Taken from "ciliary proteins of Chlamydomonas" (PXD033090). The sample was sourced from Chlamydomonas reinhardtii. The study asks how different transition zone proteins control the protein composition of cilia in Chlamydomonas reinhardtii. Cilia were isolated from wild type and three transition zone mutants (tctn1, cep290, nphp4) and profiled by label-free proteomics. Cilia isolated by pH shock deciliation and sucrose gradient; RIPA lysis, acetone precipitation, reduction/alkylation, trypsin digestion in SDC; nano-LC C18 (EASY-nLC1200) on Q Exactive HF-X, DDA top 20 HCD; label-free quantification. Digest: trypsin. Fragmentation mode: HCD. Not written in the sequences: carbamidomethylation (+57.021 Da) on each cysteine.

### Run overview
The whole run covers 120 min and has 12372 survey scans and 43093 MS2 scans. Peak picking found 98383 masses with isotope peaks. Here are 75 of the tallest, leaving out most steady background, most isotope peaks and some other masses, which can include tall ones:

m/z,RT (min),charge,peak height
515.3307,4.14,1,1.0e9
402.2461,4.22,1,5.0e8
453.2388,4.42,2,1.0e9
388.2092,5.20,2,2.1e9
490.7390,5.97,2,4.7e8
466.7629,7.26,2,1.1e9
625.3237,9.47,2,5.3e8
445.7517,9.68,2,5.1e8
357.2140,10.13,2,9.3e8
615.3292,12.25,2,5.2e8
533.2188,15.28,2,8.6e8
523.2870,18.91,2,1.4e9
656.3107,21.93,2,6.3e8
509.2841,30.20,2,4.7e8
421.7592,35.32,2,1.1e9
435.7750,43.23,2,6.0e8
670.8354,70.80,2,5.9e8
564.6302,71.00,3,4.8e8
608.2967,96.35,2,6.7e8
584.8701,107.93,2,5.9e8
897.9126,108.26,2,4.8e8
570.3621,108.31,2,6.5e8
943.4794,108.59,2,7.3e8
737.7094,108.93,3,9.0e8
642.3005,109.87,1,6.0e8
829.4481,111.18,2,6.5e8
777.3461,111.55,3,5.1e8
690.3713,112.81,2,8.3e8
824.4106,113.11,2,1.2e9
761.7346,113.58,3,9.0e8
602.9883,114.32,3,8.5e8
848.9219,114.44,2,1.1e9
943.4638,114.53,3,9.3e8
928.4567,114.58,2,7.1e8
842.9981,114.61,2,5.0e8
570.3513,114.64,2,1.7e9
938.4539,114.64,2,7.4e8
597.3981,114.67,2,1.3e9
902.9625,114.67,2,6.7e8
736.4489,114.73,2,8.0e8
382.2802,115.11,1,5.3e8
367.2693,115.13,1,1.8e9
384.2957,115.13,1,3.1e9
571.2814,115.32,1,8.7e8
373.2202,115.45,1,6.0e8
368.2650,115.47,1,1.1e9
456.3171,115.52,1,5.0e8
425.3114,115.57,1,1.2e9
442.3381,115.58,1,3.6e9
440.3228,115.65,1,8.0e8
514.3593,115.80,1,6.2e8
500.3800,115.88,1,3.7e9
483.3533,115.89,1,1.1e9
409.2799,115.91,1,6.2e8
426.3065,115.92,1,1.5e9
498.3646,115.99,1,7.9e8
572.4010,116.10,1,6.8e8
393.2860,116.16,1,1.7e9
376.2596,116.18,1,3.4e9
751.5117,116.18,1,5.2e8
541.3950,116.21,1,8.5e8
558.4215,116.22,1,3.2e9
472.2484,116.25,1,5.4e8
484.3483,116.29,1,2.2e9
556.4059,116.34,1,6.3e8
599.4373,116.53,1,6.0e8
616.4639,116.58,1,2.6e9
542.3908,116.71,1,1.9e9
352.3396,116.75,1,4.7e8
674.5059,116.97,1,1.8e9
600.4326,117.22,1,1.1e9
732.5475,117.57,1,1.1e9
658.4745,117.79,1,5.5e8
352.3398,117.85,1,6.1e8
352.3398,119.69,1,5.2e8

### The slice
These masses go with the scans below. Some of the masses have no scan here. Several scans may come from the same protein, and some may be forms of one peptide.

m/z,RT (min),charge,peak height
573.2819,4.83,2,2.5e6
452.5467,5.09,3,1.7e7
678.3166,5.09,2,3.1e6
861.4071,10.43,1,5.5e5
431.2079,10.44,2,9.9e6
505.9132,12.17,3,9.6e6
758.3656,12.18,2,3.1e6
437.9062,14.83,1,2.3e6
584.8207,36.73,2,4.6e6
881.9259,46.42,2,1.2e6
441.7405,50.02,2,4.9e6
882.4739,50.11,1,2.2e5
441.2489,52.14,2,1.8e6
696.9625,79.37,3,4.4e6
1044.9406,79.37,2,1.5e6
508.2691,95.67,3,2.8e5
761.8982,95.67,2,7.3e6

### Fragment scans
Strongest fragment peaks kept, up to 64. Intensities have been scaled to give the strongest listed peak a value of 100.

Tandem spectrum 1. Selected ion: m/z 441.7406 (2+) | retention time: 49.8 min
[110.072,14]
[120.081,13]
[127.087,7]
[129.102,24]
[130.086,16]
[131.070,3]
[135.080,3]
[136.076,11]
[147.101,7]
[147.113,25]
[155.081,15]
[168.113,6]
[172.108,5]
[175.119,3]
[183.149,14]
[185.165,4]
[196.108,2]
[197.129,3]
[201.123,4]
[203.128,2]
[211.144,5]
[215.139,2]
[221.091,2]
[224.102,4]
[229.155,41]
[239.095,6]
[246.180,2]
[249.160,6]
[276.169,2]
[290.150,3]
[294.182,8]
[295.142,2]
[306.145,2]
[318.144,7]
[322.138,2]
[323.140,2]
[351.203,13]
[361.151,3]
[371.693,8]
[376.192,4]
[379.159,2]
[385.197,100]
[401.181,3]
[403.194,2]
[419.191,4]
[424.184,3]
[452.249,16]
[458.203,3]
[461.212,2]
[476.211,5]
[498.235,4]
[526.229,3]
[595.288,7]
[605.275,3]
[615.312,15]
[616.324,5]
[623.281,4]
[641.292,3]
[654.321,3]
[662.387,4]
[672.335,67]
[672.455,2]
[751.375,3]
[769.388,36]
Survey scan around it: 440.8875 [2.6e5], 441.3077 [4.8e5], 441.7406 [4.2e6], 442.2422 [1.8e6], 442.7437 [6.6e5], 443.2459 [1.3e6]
Suggested sequence: LPGYTGFK (0.99)
Source protein: Flagellar associated protein (CHLRE_03g199500v5, A0A2K3DZI2)
Explained peaks: 120.08 immonium F, 127.09 int(PG-28), 129.10 y1-18, 130.09 y1-17, 136.08 immonium Y, 147.11 y1, 155.08 int(PG), 183.15 a2, 211.14 b2, 221.09 int(GY), 276.17 y2-18, 294.18 y2, 306.15 int(TGF), 318.14 int(PGY), 322.14 int(GYT), 351.20 y3, 376.19 y7-18^2, 379.16 int(GYTG), 385.20 y7^2, 419.19 int(PGYT), 452.25 y4, 476.21 int(PGYTG), 615.31 y5, 623.28 int(PGYTGF), 654.32 y6-18, 672.34 y6, 751.38 y7-18, 769.39 y7

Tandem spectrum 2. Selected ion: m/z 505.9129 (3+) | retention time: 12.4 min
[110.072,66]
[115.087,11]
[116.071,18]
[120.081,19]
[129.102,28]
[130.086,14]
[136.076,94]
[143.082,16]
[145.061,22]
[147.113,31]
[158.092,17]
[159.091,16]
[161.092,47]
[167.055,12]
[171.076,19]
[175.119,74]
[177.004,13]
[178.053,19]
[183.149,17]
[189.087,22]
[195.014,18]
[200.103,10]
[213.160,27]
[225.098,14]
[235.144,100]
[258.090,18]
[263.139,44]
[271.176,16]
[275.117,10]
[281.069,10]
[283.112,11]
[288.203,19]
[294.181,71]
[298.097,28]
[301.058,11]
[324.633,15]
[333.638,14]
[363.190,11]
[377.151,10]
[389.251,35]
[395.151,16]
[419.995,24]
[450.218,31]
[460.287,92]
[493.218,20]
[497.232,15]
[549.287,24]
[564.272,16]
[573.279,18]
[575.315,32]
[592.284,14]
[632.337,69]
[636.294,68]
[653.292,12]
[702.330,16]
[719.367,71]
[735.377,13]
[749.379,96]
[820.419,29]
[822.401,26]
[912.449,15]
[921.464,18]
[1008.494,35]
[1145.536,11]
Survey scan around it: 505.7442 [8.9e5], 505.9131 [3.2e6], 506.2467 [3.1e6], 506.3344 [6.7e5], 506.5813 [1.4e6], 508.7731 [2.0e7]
Suggested sequence: LPCHSTTSGDATLR (0.99)
Source protein: Flagellar associated protein (CHLRE_03g199500v5, A0A2K3DZI2)
Explained peaks: 110.07 immonium H, 158.09 y1-17, 175.12 y1, 183.15 a2, 271.18 y2-17, 288.20 y2, 389.25 y3, 395.15 int(PCH), 460.29 y4, 564.27 y11-18^2, 573.28 y11^2, 575.32 y5, 632.34 y6, 653.29 y12^2, 719.37 y7, 820.42 y8, 921.46 y9, 1008.49 y10

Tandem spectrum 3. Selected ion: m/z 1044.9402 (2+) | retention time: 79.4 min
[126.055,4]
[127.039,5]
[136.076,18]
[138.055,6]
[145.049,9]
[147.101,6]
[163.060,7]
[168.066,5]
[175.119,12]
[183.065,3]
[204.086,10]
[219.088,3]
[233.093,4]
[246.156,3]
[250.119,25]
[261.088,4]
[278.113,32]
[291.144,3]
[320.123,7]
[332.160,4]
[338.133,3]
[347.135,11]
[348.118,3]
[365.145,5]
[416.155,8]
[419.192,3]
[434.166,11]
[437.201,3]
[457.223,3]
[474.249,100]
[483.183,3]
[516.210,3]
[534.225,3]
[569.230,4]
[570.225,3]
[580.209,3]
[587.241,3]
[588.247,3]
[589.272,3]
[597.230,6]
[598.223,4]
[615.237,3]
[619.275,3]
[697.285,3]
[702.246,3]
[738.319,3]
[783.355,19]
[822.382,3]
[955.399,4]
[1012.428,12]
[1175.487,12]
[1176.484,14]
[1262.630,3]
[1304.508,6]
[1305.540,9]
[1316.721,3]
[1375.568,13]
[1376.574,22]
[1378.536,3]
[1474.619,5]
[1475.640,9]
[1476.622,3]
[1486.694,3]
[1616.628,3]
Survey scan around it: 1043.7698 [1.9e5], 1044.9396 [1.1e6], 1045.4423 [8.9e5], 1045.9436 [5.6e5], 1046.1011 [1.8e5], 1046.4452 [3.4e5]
Suggested sequence: NYSSYVAEYGGDGHDPMAR (0.99)
Source protein: Flagellar associated protein (CHLRE_03g199500v5, A0A2K3DZI2)
Explained peaks: 136.08 immonium Y, 175.12 y1, 246.16 y2, 250.12 a2, 261.09 b2-17, 278.11 b2, 320.12 int(YSS-18), 338.13 int(YSS), 347.14 b3-18, 348.12 b3-17, 365.15 b3, 434.17 b4-18, 437.20 int(SSYV), 457.22 y4-17, 474.25 y4, 587.24 a5, 588.25 y11^2, 589.27 y5, 597.23 b5-18, 615.24 b5, 697.29 b6-17, 783.36 y7, 955.40 y9, 1012.43 y10, 1175.49 y11, 1176.48 y11 13C, 1375.57 y13

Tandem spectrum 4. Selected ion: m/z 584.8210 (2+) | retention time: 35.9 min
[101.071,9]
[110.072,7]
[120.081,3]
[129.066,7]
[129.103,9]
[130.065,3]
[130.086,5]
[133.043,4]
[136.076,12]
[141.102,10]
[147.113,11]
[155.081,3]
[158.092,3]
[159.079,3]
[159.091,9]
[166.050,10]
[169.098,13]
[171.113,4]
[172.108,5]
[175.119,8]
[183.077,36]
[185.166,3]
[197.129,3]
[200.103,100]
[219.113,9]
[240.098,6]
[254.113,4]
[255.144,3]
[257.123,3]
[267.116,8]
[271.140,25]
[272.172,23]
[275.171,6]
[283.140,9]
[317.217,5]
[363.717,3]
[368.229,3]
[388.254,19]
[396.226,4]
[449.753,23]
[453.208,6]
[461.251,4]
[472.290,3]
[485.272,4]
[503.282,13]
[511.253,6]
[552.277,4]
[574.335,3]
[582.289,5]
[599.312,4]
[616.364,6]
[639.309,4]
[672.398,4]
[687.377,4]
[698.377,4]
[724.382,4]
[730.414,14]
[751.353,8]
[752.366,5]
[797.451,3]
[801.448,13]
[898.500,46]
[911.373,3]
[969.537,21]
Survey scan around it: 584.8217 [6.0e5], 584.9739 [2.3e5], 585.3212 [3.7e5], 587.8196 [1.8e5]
Suggested sequence: AQAPANIDAGLK (0.99)
Source protein: Flagellar associated protein (CHLRE_03g199500v5, A0A2K3DZI2)
Explained peaks: 101.07 immonium Q, 129.07 int(AG), 129.10 y1-18, 130.09 y1-17, 141.10 int(AP-28), 147.11 y1, 169.10 int(AP), 171.11 int(GL), 172.11 a2, 183.08 b2-17, 200.10 b2, 254.11 b3-17, 271.14 b3, 283.14 int(PAN), 317.22 y3, 388.25 y4, 396.23 int(PANI), 449.75 y9^2, 485.27 y10^2, 503.28 y5, 511.25 int(PANID), 582.29 int(PANIDA), 616.36 y6, 730.41 y7, 801.45 y8, 898.50 y9, 969.54 y10

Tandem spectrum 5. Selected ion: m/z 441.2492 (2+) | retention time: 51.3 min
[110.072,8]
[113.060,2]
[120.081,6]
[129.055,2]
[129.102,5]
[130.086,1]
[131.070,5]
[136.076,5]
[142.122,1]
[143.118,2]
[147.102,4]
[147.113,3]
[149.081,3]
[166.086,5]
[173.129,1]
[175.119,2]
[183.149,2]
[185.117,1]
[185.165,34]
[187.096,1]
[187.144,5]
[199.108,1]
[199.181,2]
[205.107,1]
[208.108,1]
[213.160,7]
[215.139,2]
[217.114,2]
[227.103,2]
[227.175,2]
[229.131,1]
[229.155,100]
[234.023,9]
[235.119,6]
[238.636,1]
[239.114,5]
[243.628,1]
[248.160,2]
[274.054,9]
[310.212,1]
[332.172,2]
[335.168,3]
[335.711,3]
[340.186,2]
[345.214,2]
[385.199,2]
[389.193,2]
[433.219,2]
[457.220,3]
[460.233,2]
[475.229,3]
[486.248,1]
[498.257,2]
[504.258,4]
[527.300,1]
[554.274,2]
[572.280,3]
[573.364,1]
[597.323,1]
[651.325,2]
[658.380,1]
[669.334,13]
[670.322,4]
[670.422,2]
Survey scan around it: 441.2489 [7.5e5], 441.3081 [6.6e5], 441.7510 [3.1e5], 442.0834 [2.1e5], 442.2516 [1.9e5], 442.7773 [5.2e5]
Suggested sequence: VLPPHTAF (0.95)
Source protein: Flagellar associated protein (CHLRE_03g199500v5, A0A2K3DZI2)
Explained peaks: 110.07 immonium H, 120.08 immonium F, 166.09 y1, 185.17 a2, 213.16 b2, 310.21 b3, 332.17 int(PPH), 335.17 y6^2, 433.22 int(PPHT), 457.22 y4-18, 475.23 y4, 504.26 int(PPHTA), 554.27 y5-18, 572.28 y5, 651.33 y6-18, 669.33 y6

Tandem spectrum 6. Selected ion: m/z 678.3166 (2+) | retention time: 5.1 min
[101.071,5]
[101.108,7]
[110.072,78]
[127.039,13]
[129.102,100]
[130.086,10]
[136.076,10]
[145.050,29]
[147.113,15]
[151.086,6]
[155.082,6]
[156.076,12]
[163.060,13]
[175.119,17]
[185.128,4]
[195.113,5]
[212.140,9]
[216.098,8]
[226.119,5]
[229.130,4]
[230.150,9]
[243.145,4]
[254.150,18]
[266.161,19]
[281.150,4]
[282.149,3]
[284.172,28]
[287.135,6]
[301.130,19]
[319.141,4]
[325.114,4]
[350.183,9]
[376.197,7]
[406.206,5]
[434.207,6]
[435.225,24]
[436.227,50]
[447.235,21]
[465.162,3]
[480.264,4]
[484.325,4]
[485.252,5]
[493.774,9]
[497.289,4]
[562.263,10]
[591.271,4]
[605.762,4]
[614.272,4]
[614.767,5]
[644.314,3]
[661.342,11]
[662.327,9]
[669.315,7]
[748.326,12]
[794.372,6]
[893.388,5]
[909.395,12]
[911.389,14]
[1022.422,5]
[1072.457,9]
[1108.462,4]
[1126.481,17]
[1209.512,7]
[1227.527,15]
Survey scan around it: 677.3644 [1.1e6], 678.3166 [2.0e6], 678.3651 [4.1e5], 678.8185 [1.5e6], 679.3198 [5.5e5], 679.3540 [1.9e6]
Suggested sequence: KTSQYADDYHK (0.99)
Source protein: Flagellar associated protein (CHLRE_03g199500v5, A0A2K3DZI2)
Explained peaks: 101.07 immonium Q, 101.11 a1, 110.07 immonium H, 129.10 y1-18, 130.09 y1-17, 136.08 immonium Y, 147.11 y1, 212.14 b2-18, 216.10 int(SQ), 230.15 b2, 266.16 y2-18, 284.17 y2, 301.13 int(YH), 447.24 y3, 465.16 int(YADD), 562.26 y4, 591.27 b5-17, 614.27 y10^2, 669.32 precursor-18^2, 748.33 y6, 794.37 b7, 909.40 b8, 911.39 y7, 1022.42 y8-17, 1072.46 b9, 1108.46 y9-18, 1126.48 y9, 1209.51 b10, 1227.53 y10

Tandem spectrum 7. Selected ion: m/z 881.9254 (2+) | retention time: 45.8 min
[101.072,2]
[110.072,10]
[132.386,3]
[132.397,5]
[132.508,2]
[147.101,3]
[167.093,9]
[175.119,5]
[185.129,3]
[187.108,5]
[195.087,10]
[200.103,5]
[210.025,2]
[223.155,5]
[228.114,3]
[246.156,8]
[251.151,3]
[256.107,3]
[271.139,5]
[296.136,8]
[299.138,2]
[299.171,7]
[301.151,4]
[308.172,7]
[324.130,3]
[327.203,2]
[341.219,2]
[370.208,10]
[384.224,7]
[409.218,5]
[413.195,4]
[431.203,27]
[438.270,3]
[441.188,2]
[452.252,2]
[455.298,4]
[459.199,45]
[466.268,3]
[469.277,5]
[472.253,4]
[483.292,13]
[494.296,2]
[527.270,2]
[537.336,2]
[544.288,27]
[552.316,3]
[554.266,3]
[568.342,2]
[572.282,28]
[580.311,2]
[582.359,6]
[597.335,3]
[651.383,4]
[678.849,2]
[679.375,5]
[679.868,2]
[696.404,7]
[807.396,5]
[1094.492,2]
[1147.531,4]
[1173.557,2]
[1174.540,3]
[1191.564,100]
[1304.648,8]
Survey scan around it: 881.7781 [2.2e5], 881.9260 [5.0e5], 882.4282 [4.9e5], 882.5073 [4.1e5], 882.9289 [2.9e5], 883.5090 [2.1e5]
Suggested sequence: YTGHIPASEYATPEAR (0.90)
Source protein: Flagellar associated protein (CHLRE_03g199500v5, A0A2K3DZI2)
Explained peaks: 110.07 immonium H, 167.09 int(GH-28), 175.12 y1, 195.09 int(GH), 223.16 int(HI-28), 246.16 y2, 251.15 int(HI), 296.14 int(TGH), 308.17 int(GHI), 409.22 int(TGHI), 431.20 a4, 441.19 b4-18, 459.20 b4, 472.25 y4, 544.29 a5, 572.28 b5, 807.40 y7, 1173.56 y11-18, 1174.54 y11-17, 1191.56 y11, 1304.65 y12

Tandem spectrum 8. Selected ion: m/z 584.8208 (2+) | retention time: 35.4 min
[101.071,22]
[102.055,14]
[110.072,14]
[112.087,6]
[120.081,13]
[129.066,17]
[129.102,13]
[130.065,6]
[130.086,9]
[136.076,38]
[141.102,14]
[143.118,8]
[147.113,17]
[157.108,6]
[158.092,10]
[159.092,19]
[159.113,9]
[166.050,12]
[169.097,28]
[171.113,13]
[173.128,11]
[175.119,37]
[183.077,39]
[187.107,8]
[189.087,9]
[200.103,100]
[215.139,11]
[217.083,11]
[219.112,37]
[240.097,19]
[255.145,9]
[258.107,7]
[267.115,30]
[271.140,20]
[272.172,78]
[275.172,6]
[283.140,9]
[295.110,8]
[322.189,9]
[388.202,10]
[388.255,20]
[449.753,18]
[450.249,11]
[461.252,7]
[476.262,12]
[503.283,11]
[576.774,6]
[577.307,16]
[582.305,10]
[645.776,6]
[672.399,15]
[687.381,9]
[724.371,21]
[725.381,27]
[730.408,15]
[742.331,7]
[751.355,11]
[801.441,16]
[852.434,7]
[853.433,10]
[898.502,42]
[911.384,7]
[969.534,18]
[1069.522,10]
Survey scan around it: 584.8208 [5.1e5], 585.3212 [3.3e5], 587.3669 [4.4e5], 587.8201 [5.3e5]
Same precursor as scan 4. Recurring here: scan 4's y1, y4, y5, y7, y8, y9, y9^2 and y10.
Suggested sequence: AQAPANIDAGLK (0.99)
Source protein: Flagellar associated protein (CHLRE_03g199500v5, A0A2K3DZI2)
Explained peaks: 101.07 immonium Q, 129.10 y1-18, 130.09 y1-17, 147.11 y1, 183.08 b2-17, 200.10 b2, 271.14 b3, 283.14 int(PAN), 388.26 y4, 449.75 y9^2, 476.26 y10-18^2, 503.28 y5, 730.41 y7, 801.44 y8, 898.50 y9, 969.53 y10

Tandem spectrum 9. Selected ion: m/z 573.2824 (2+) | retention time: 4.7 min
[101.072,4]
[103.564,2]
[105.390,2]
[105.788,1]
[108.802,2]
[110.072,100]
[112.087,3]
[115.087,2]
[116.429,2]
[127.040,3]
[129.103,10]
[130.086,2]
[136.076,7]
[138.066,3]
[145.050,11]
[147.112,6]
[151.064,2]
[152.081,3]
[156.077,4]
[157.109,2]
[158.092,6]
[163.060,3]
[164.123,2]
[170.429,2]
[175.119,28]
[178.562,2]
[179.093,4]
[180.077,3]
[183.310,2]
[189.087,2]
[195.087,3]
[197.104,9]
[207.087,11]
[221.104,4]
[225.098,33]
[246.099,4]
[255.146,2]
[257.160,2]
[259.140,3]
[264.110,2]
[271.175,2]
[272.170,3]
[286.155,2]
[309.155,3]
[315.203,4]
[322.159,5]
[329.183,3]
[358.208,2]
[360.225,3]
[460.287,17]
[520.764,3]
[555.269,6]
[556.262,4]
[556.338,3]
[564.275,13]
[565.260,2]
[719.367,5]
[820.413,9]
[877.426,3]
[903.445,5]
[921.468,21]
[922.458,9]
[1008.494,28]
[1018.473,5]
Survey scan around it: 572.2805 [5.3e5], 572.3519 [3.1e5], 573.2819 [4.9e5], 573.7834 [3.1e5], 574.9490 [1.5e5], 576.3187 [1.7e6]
Compared with scan 2, the neutral mass is about 370.17 Da lighter. The peaks in common include that scan's y1, y4, y7, y8, y9 and y10.
Suggested sequence: HSTTSGDATLR (0.99)
Source protein: Flagellar associated protein (CHLRE_03g199500v5, A0A2K3DZI2)
Explained peaks: 110.07 immonium H, 112.09 immonium R-17, 157.11 y1-18, 158.09 y1-17, 175.12 y1, 189.09 int(ST), 197.10 a2, 207.09 b2-18, 225.10 b2, 271.18 y2-17, 460.29 y4, 564.28 precursor-18^2, 719.37 y7, 820.41 y8, 903.45 y9-18, 921.47 y9, 1008.49 y10

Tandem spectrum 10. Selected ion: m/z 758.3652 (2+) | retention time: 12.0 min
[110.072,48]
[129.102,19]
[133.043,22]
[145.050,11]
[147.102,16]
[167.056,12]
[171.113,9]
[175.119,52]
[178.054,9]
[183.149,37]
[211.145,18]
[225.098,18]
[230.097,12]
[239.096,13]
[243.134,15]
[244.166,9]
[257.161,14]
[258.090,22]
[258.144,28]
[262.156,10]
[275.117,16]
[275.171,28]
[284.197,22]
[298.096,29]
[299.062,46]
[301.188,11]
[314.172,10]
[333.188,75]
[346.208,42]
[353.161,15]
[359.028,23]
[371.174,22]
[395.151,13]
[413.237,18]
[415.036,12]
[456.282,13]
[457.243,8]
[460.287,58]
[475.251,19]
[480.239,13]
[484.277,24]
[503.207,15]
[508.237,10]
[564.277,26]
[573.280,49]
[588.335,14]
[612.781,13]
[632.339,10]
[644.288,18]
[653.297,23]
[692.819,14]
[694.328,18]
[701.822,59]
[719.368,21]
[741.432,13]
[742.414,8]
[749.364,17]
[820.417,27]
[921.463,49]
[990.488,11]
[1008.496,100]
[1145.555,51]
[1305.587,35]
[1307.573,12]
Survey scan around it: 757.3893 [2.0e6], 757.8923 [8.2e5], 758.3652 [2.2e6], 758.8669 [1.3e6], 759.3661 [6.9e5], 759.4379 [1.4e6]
Same neutral mass as scan 2, in a different charge state and at about the same time. Recurring here: that scan's y4, y6, y7, y8, y9, y10, y11^2 and y12^2.
Suggested sequence: LPCHSTTSGDATLR (0.99)
Source protein: Flagellar associated protein (CHLRE_03g199500v5, A0A2K3DZI2)
Explained peaks: 110.07 immonium H, 133.04 immonium C(cam), 175.12 y1, 183.15 a2, 211.15 b2, 225.10 int(HS), 230.10 int(PC-28), 258.09 int(PC), 298.10 int(CH), 353.16 b3-18, 371.17 b3, 395.15 int(PCH), 460.29 y4, 480.24 a4, 508.24 b4, 564.28 y11-18^2, 573.28 y11^2, 632.34 y6, 644.29 y12-18^2, 653.30 y12^2, 692.82 y13-18^2, 701.82 y13^2, 719.37 y7, 749.36 precursor-18^2, 820.42 y8, 921.46 y9, 990.49 y10-18, 1008.50 y10, 1145.56 y11, 1305.59 y12

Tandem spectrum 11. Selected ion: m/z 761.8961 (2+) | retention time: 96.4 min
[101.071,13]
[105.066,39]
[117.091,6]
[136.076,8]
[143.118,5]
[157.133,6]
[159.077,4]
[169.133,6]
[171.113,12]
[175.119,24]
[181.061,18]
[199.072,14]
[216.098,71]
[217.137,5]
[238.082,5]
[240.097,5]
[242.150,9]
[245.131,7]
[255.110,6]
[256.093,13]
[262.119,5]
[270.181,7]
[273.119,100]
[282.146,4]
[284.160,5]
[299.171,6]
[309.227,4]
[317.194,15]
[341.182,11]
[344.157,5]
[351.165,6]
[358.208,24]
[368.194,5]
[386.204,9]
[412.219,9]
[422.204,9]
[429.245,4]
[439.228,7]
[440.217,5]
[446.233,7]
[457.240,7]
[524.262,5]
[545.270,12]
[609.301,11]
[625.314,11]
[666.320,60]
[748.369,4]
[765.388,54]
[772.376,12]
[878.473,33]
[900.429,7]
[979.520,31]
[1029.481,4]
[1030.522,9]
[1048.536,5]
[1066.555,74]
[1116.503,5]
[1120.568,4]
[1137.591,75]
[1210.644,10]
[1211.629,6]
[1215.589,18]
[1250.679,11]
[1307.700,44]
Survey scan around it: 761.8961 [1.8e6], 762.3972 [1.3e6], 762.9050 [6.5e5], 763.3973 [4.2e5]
Suggested sequence: SQGLASTLVGYEAAR (0.99)
Source protein: Flagellar associated protein (CHLRE_03g199500v5, A0A2K3DZI2)
Explained peaks: 101.07 immonium Q, 136.08 immonium Y, 143.12 int(GL-28), 159.08 int(AS), 171.11 int(GL), 175.12 y1, 199.07 b2-17, 216.10 b2, 242.15 int(GLA), 255.11 b3-18, 256.09 b3-17, 270.18 int(LVG), 273.12 b3, 299.17 int(QGL), 317.19 y3, 358.21 a4, 368.19 b4-18, 386.20 b4, 429.25 a5, 439.23 b5-18, 440.22 b5-17, 446.23 y4, 457.24 b5, 609.30 y5, 666.32 y6, 748.37 y7-17, 765.39 y7, 878.47 y8, 979.52 y9, 1048.54 y10-18, 1066.56 y10, 1120.57 y11-17, 1137.59 y11, 1250.68 y12, 1307.70 y13

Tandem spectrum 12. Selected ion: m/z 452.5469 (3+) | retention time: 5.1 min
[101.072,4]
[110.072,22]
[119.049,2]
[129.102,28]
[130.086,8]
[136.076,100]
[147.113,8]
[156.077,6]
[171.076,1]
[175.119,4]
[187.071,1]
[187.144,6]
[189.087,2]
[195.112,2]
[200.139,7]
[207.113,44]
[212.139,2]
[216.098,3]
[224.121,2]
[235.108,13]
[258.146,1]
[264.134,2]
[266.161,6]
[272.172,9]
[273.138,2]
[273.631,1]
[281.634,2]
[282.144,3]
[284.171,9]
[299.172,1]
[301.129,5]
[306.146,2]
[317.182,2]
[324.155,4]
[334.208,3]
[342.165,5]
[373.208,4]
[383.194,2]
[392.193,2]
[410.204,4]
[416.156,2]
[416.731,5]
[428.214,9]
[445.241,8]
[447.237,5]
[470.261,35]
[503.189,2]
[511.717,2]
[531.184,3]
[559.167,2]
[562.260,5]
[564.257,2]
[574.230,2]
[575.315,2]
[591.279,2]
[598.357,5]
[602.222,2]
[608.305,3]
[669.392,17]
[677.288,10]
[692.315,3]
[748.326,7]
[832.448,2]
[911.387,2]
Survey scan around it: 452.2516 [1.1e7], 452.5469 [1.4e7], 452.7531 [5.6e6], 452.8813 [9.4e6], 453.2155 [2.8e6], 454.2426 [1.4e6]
Same neutral mass as scan 6, in a different charge state and at about the same time. The peaks in common include scan 6's y1, y2, y3, y4, y6 and y7.
Suggested sequence: KTSQYADDYHK (0.99)
Source protein: Flagellar associated protein (CHLRE_03g199500v5, A0A2K3DZI2)
Explained peaks: 101.07 immonium Q, 110.07 immonium H, 129.10 y1-18, 130.09 y1-17, 136.08 immonium Y, 147.11 y1, 171.08 int(TS-18), 187.07 int(AD), 189.09 int(TS), 207.11 int(YA-28), 212.14 b2-18, 216.10 int(SQ), 224.12 y3^2, 235.11 int(YA), 266.16 y2-18, 281.63 y4^2, 284.17 y2, 299.17 b3-18, 301.13 int(YH), 317.18 b3, 416.16 int(DYH), 428.21 b4-17, 445.24 b4, 447.24 y3, 511.72 y8-17^2, 531.18 int(DDYH), 562.26 y4, 591.28 b5-17, 608.31 b5, 677.29 y5, 748.33 y6, 911.39 y7

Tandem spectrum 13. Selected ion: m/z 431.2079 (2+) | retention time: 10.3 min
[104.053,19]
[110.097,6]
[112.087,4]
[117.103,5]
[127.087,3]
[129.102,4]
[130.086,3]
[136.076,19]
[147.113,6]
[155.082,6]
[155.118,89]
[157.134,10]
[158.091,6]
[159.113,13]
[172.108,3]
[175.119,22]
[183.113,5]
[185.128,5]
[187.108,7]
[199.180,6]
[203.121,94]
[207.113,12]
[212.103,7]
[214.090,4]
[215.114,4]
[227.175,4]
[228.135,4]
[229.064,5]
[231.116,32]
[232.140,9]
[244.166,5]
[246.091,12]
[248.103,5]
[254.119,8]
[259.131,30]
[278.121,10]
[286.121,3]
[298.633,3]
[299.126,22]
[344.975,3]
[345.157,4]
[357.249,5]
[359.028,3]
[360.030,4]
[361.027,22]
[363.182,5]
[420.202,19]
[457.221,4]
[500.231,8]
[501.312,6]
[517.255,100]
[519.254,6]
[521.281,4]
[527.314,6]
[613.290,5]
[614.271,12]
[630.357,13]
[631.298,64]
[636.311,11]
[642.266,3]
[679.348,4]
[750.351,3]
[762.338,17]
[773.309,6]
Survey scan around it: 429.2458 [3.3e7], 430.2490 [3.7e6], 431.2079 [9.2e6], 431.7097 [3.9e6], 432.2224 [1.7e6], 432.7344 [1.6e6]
Suggested sequence: VMNPGMGR (0.99)
Source protein: Flagellar associated protein (CHLRE_03g199500v5, A0A2K3DZI2)
Explained peaks: 104.05 immonium M, 112.09 immonium R-17, 127.09 int(PG-28), 155.08 int(PG), 158.09 y1-17, 175.12 y1, 203.12 a2, 212.10 int(NP), 215.11 y2-17, 231.12 b2, 232.14 y2, 246.09 int(MN), 259.13 y5^2, 286.12 int(PGM), 345.16 b3, 363.18 y3, 420.20 y4, 500.23 y5-17, 517.26 y5, 614.27 y6-17, 631.30 y6, 762.34 y7

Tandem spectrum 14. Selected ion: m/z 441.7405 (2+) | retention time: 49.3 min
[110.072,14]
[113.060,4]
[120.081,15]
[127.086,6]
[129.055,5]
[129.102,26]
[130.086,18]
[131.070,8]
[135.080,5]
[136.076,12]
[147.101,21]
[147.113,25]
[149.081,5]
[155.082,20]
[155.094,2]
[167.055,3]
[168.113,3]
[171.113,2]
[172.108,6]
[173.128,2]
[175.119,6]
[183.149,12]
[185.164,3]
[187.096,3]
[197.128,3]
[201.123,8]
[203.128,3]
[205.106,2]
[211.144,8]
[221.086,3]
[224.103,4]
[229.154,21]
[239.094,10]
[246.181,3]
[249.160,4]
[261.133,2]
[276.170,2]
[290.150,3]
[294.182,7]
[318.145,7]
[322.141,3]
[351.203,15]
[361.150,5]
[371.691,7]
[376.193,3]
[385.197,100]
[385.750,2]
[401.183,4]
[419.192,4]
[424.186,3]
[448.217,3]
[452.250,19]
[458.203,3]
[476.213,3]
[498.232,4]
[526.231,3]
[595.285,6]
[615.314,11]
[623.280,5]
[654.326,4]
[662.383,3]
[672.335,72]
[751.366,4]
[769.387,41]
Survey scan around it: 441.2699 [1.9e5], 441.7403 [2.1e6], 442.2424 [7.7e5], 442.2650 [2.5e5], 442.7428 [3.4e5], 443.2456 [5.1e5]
The same precursor as scan 1. Recurring here: that scan's y1, y2, y3, y4, y5, y6, y7 and y7^2.
Suggested sequence: LPGYTGFK (0.99)
Source protein: Flagellar associated protein (CHLRE_03g199500v5, A0A2K3DZI2)
Explained peaks: 120.08 immonium F, 127.09 int(PG-28), 129.10 y1-18, 130.09 y1-17, 136.08 immonium Y, 147.11 y1, 155.08 int(PG), 183.15 a2, 211.14 b2, 276.17 y2-18, 294.18 y2, 318.15 int(PGY), 322.14 int(GYT), 351.20 y3, 376.19 y7-18^2, 385.20 y7^2, 419.19 int(PGYT), 452.25 y4, 476.21 int(PGYTG), 615.31 y5, 623.28 int(PGYTGF), 654.33 y6-18, 672.34 y6, 769.39 y7

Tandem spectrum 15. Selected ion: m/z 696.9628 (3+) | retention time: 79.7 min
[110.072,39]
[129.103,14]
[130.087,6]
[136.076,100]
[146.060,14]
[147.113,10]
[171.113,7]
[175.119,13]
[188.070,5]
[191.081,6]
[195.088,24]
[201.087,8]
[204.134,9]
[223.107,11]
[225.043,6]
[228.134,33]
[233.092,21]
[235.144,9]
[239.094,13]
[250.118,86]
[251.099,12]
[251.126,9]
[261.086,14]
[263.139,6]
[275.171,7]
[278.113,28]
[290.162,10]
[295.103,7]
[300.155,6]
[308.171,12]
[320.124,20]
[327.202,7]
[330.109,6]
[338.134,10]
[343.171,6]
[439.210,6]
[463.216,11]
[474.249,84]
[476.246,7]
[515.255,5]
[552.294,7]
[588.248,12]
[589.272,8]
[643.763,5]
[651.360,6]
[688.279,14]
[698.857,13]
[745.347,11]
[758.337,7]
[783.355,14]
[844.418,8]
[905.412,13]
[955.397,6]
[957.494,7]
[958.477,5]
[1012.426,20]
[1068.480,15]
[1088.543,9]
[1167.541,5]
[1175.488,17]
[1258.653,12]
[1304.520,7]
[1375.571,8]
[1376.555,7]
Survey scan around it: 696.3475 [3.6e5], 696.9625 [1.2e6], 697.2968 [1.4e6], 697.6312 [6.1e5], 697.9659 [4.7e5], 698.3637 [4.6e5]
The same neutral mass as scan 3, in a different charge state and at about the same time. Recurring here: scan 3's y4, y5, y7, y9, y10, y11, y11^2 and y13.
Suggested sequence: NYSSYVAEYGGDGHDPMAR (0.99)
Source protein: Flagellar associated protein (CHLRE_03g199500v5, A0A2K3DZI2)
Explained peaks: 110.07 immonium H, 136.08 immonium Y, 171.11 int(VA), 175.12 y1, 195.09 int(GH), 201.09 int(AE), 235.14 int(YV-28), 250.12 a2, 261.09 b2-17, 263.14 int(YV), 278.11 b2, 300.16 int(VAE), 320.12 int(YSS-18), 338.13 int(YSS), 463.22 int(YVAE), 474.25 y4, 588.25 y11^2, 589.27 y5, 643.76 y12-18^2, 783.36 y7, 955.40 y9, 1012.43 y10, 1175.49 y11, 1304.52 y12, 1375.57 y13

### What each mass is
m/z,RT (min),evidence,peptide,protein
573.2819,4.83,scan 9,HSTTSGDATLR,Flagellar associated protein (A0A2K3DZI2)
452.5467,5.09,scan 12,KTSQYADDYHK,Flagellar associated protein (A0A2K3DZI2)
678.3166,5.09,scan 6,KTSQYADDYHK,Flagellar associated protein (A0A2K3DZI2)
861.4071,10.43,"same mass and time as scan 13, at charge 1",VMNPGMGR,Flagellar associated protein (A0A2K3DZI2)
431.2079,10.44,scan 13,VMNPGMGR,Flagellar associated protein (A0A2K3DZI2)
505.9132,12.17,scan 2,LPCHSTTSGDATLR,Flagellar associated protein (A0A2K3DZI2)
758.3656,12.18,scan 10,LPCHSTTSGDATLR,Flagellar associated protein (A0A2K3DZI2)
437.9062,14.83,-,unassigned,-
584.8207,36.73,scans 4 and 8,AQAPANIDAGLK,Flagellar associated protein (A0A2K3DZI2)
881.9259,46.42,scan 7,YTGHIPASEYATPEAR,Flagellar associated protein (A0A2K3DZI2)
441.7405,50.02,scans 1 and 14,LPGYTGFK,Flagellar associated protein (A0A2K3DZI2)
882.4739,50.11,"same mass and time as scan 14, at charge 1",LPGYTGFK,Flagellar associated protein (A0A2K3DZI2)
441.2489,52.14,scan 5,VLPPHTAF,Flagellar associated protein (A0A2K3DZI2)
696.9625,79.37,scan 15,NYSSYVAEYGGDGHDPMAR,Flagellar associated protein (A0A2K3DZI2)
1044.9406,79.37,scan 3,NYSSYVAEYGGDGHDPMAR,Flagellar associated protein (A0A2K3DZI2)
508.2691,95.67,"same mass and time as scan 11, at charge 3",SQGLASTLVGYEAAR,Flagellar associated protein (A0A2K3DZI2)
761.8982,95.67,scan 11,SQGLASTLVGYEAAR,Flagellar associated protein (A0A2K3DZI2)

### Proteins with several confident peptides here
- Scans 1, 2, 3, 4, 5, 6, 7, 8, 9, 10, 11, 12, 13, 14 and 15: 10 peptides of Flagellar associated protein (CHLRE_03g199500v5, A0A2K3DZI2). These scans cover residues 67-77, 98-105, 129-143, 265-291, 322-337, 366-385 and 390-403 of its 483 residues.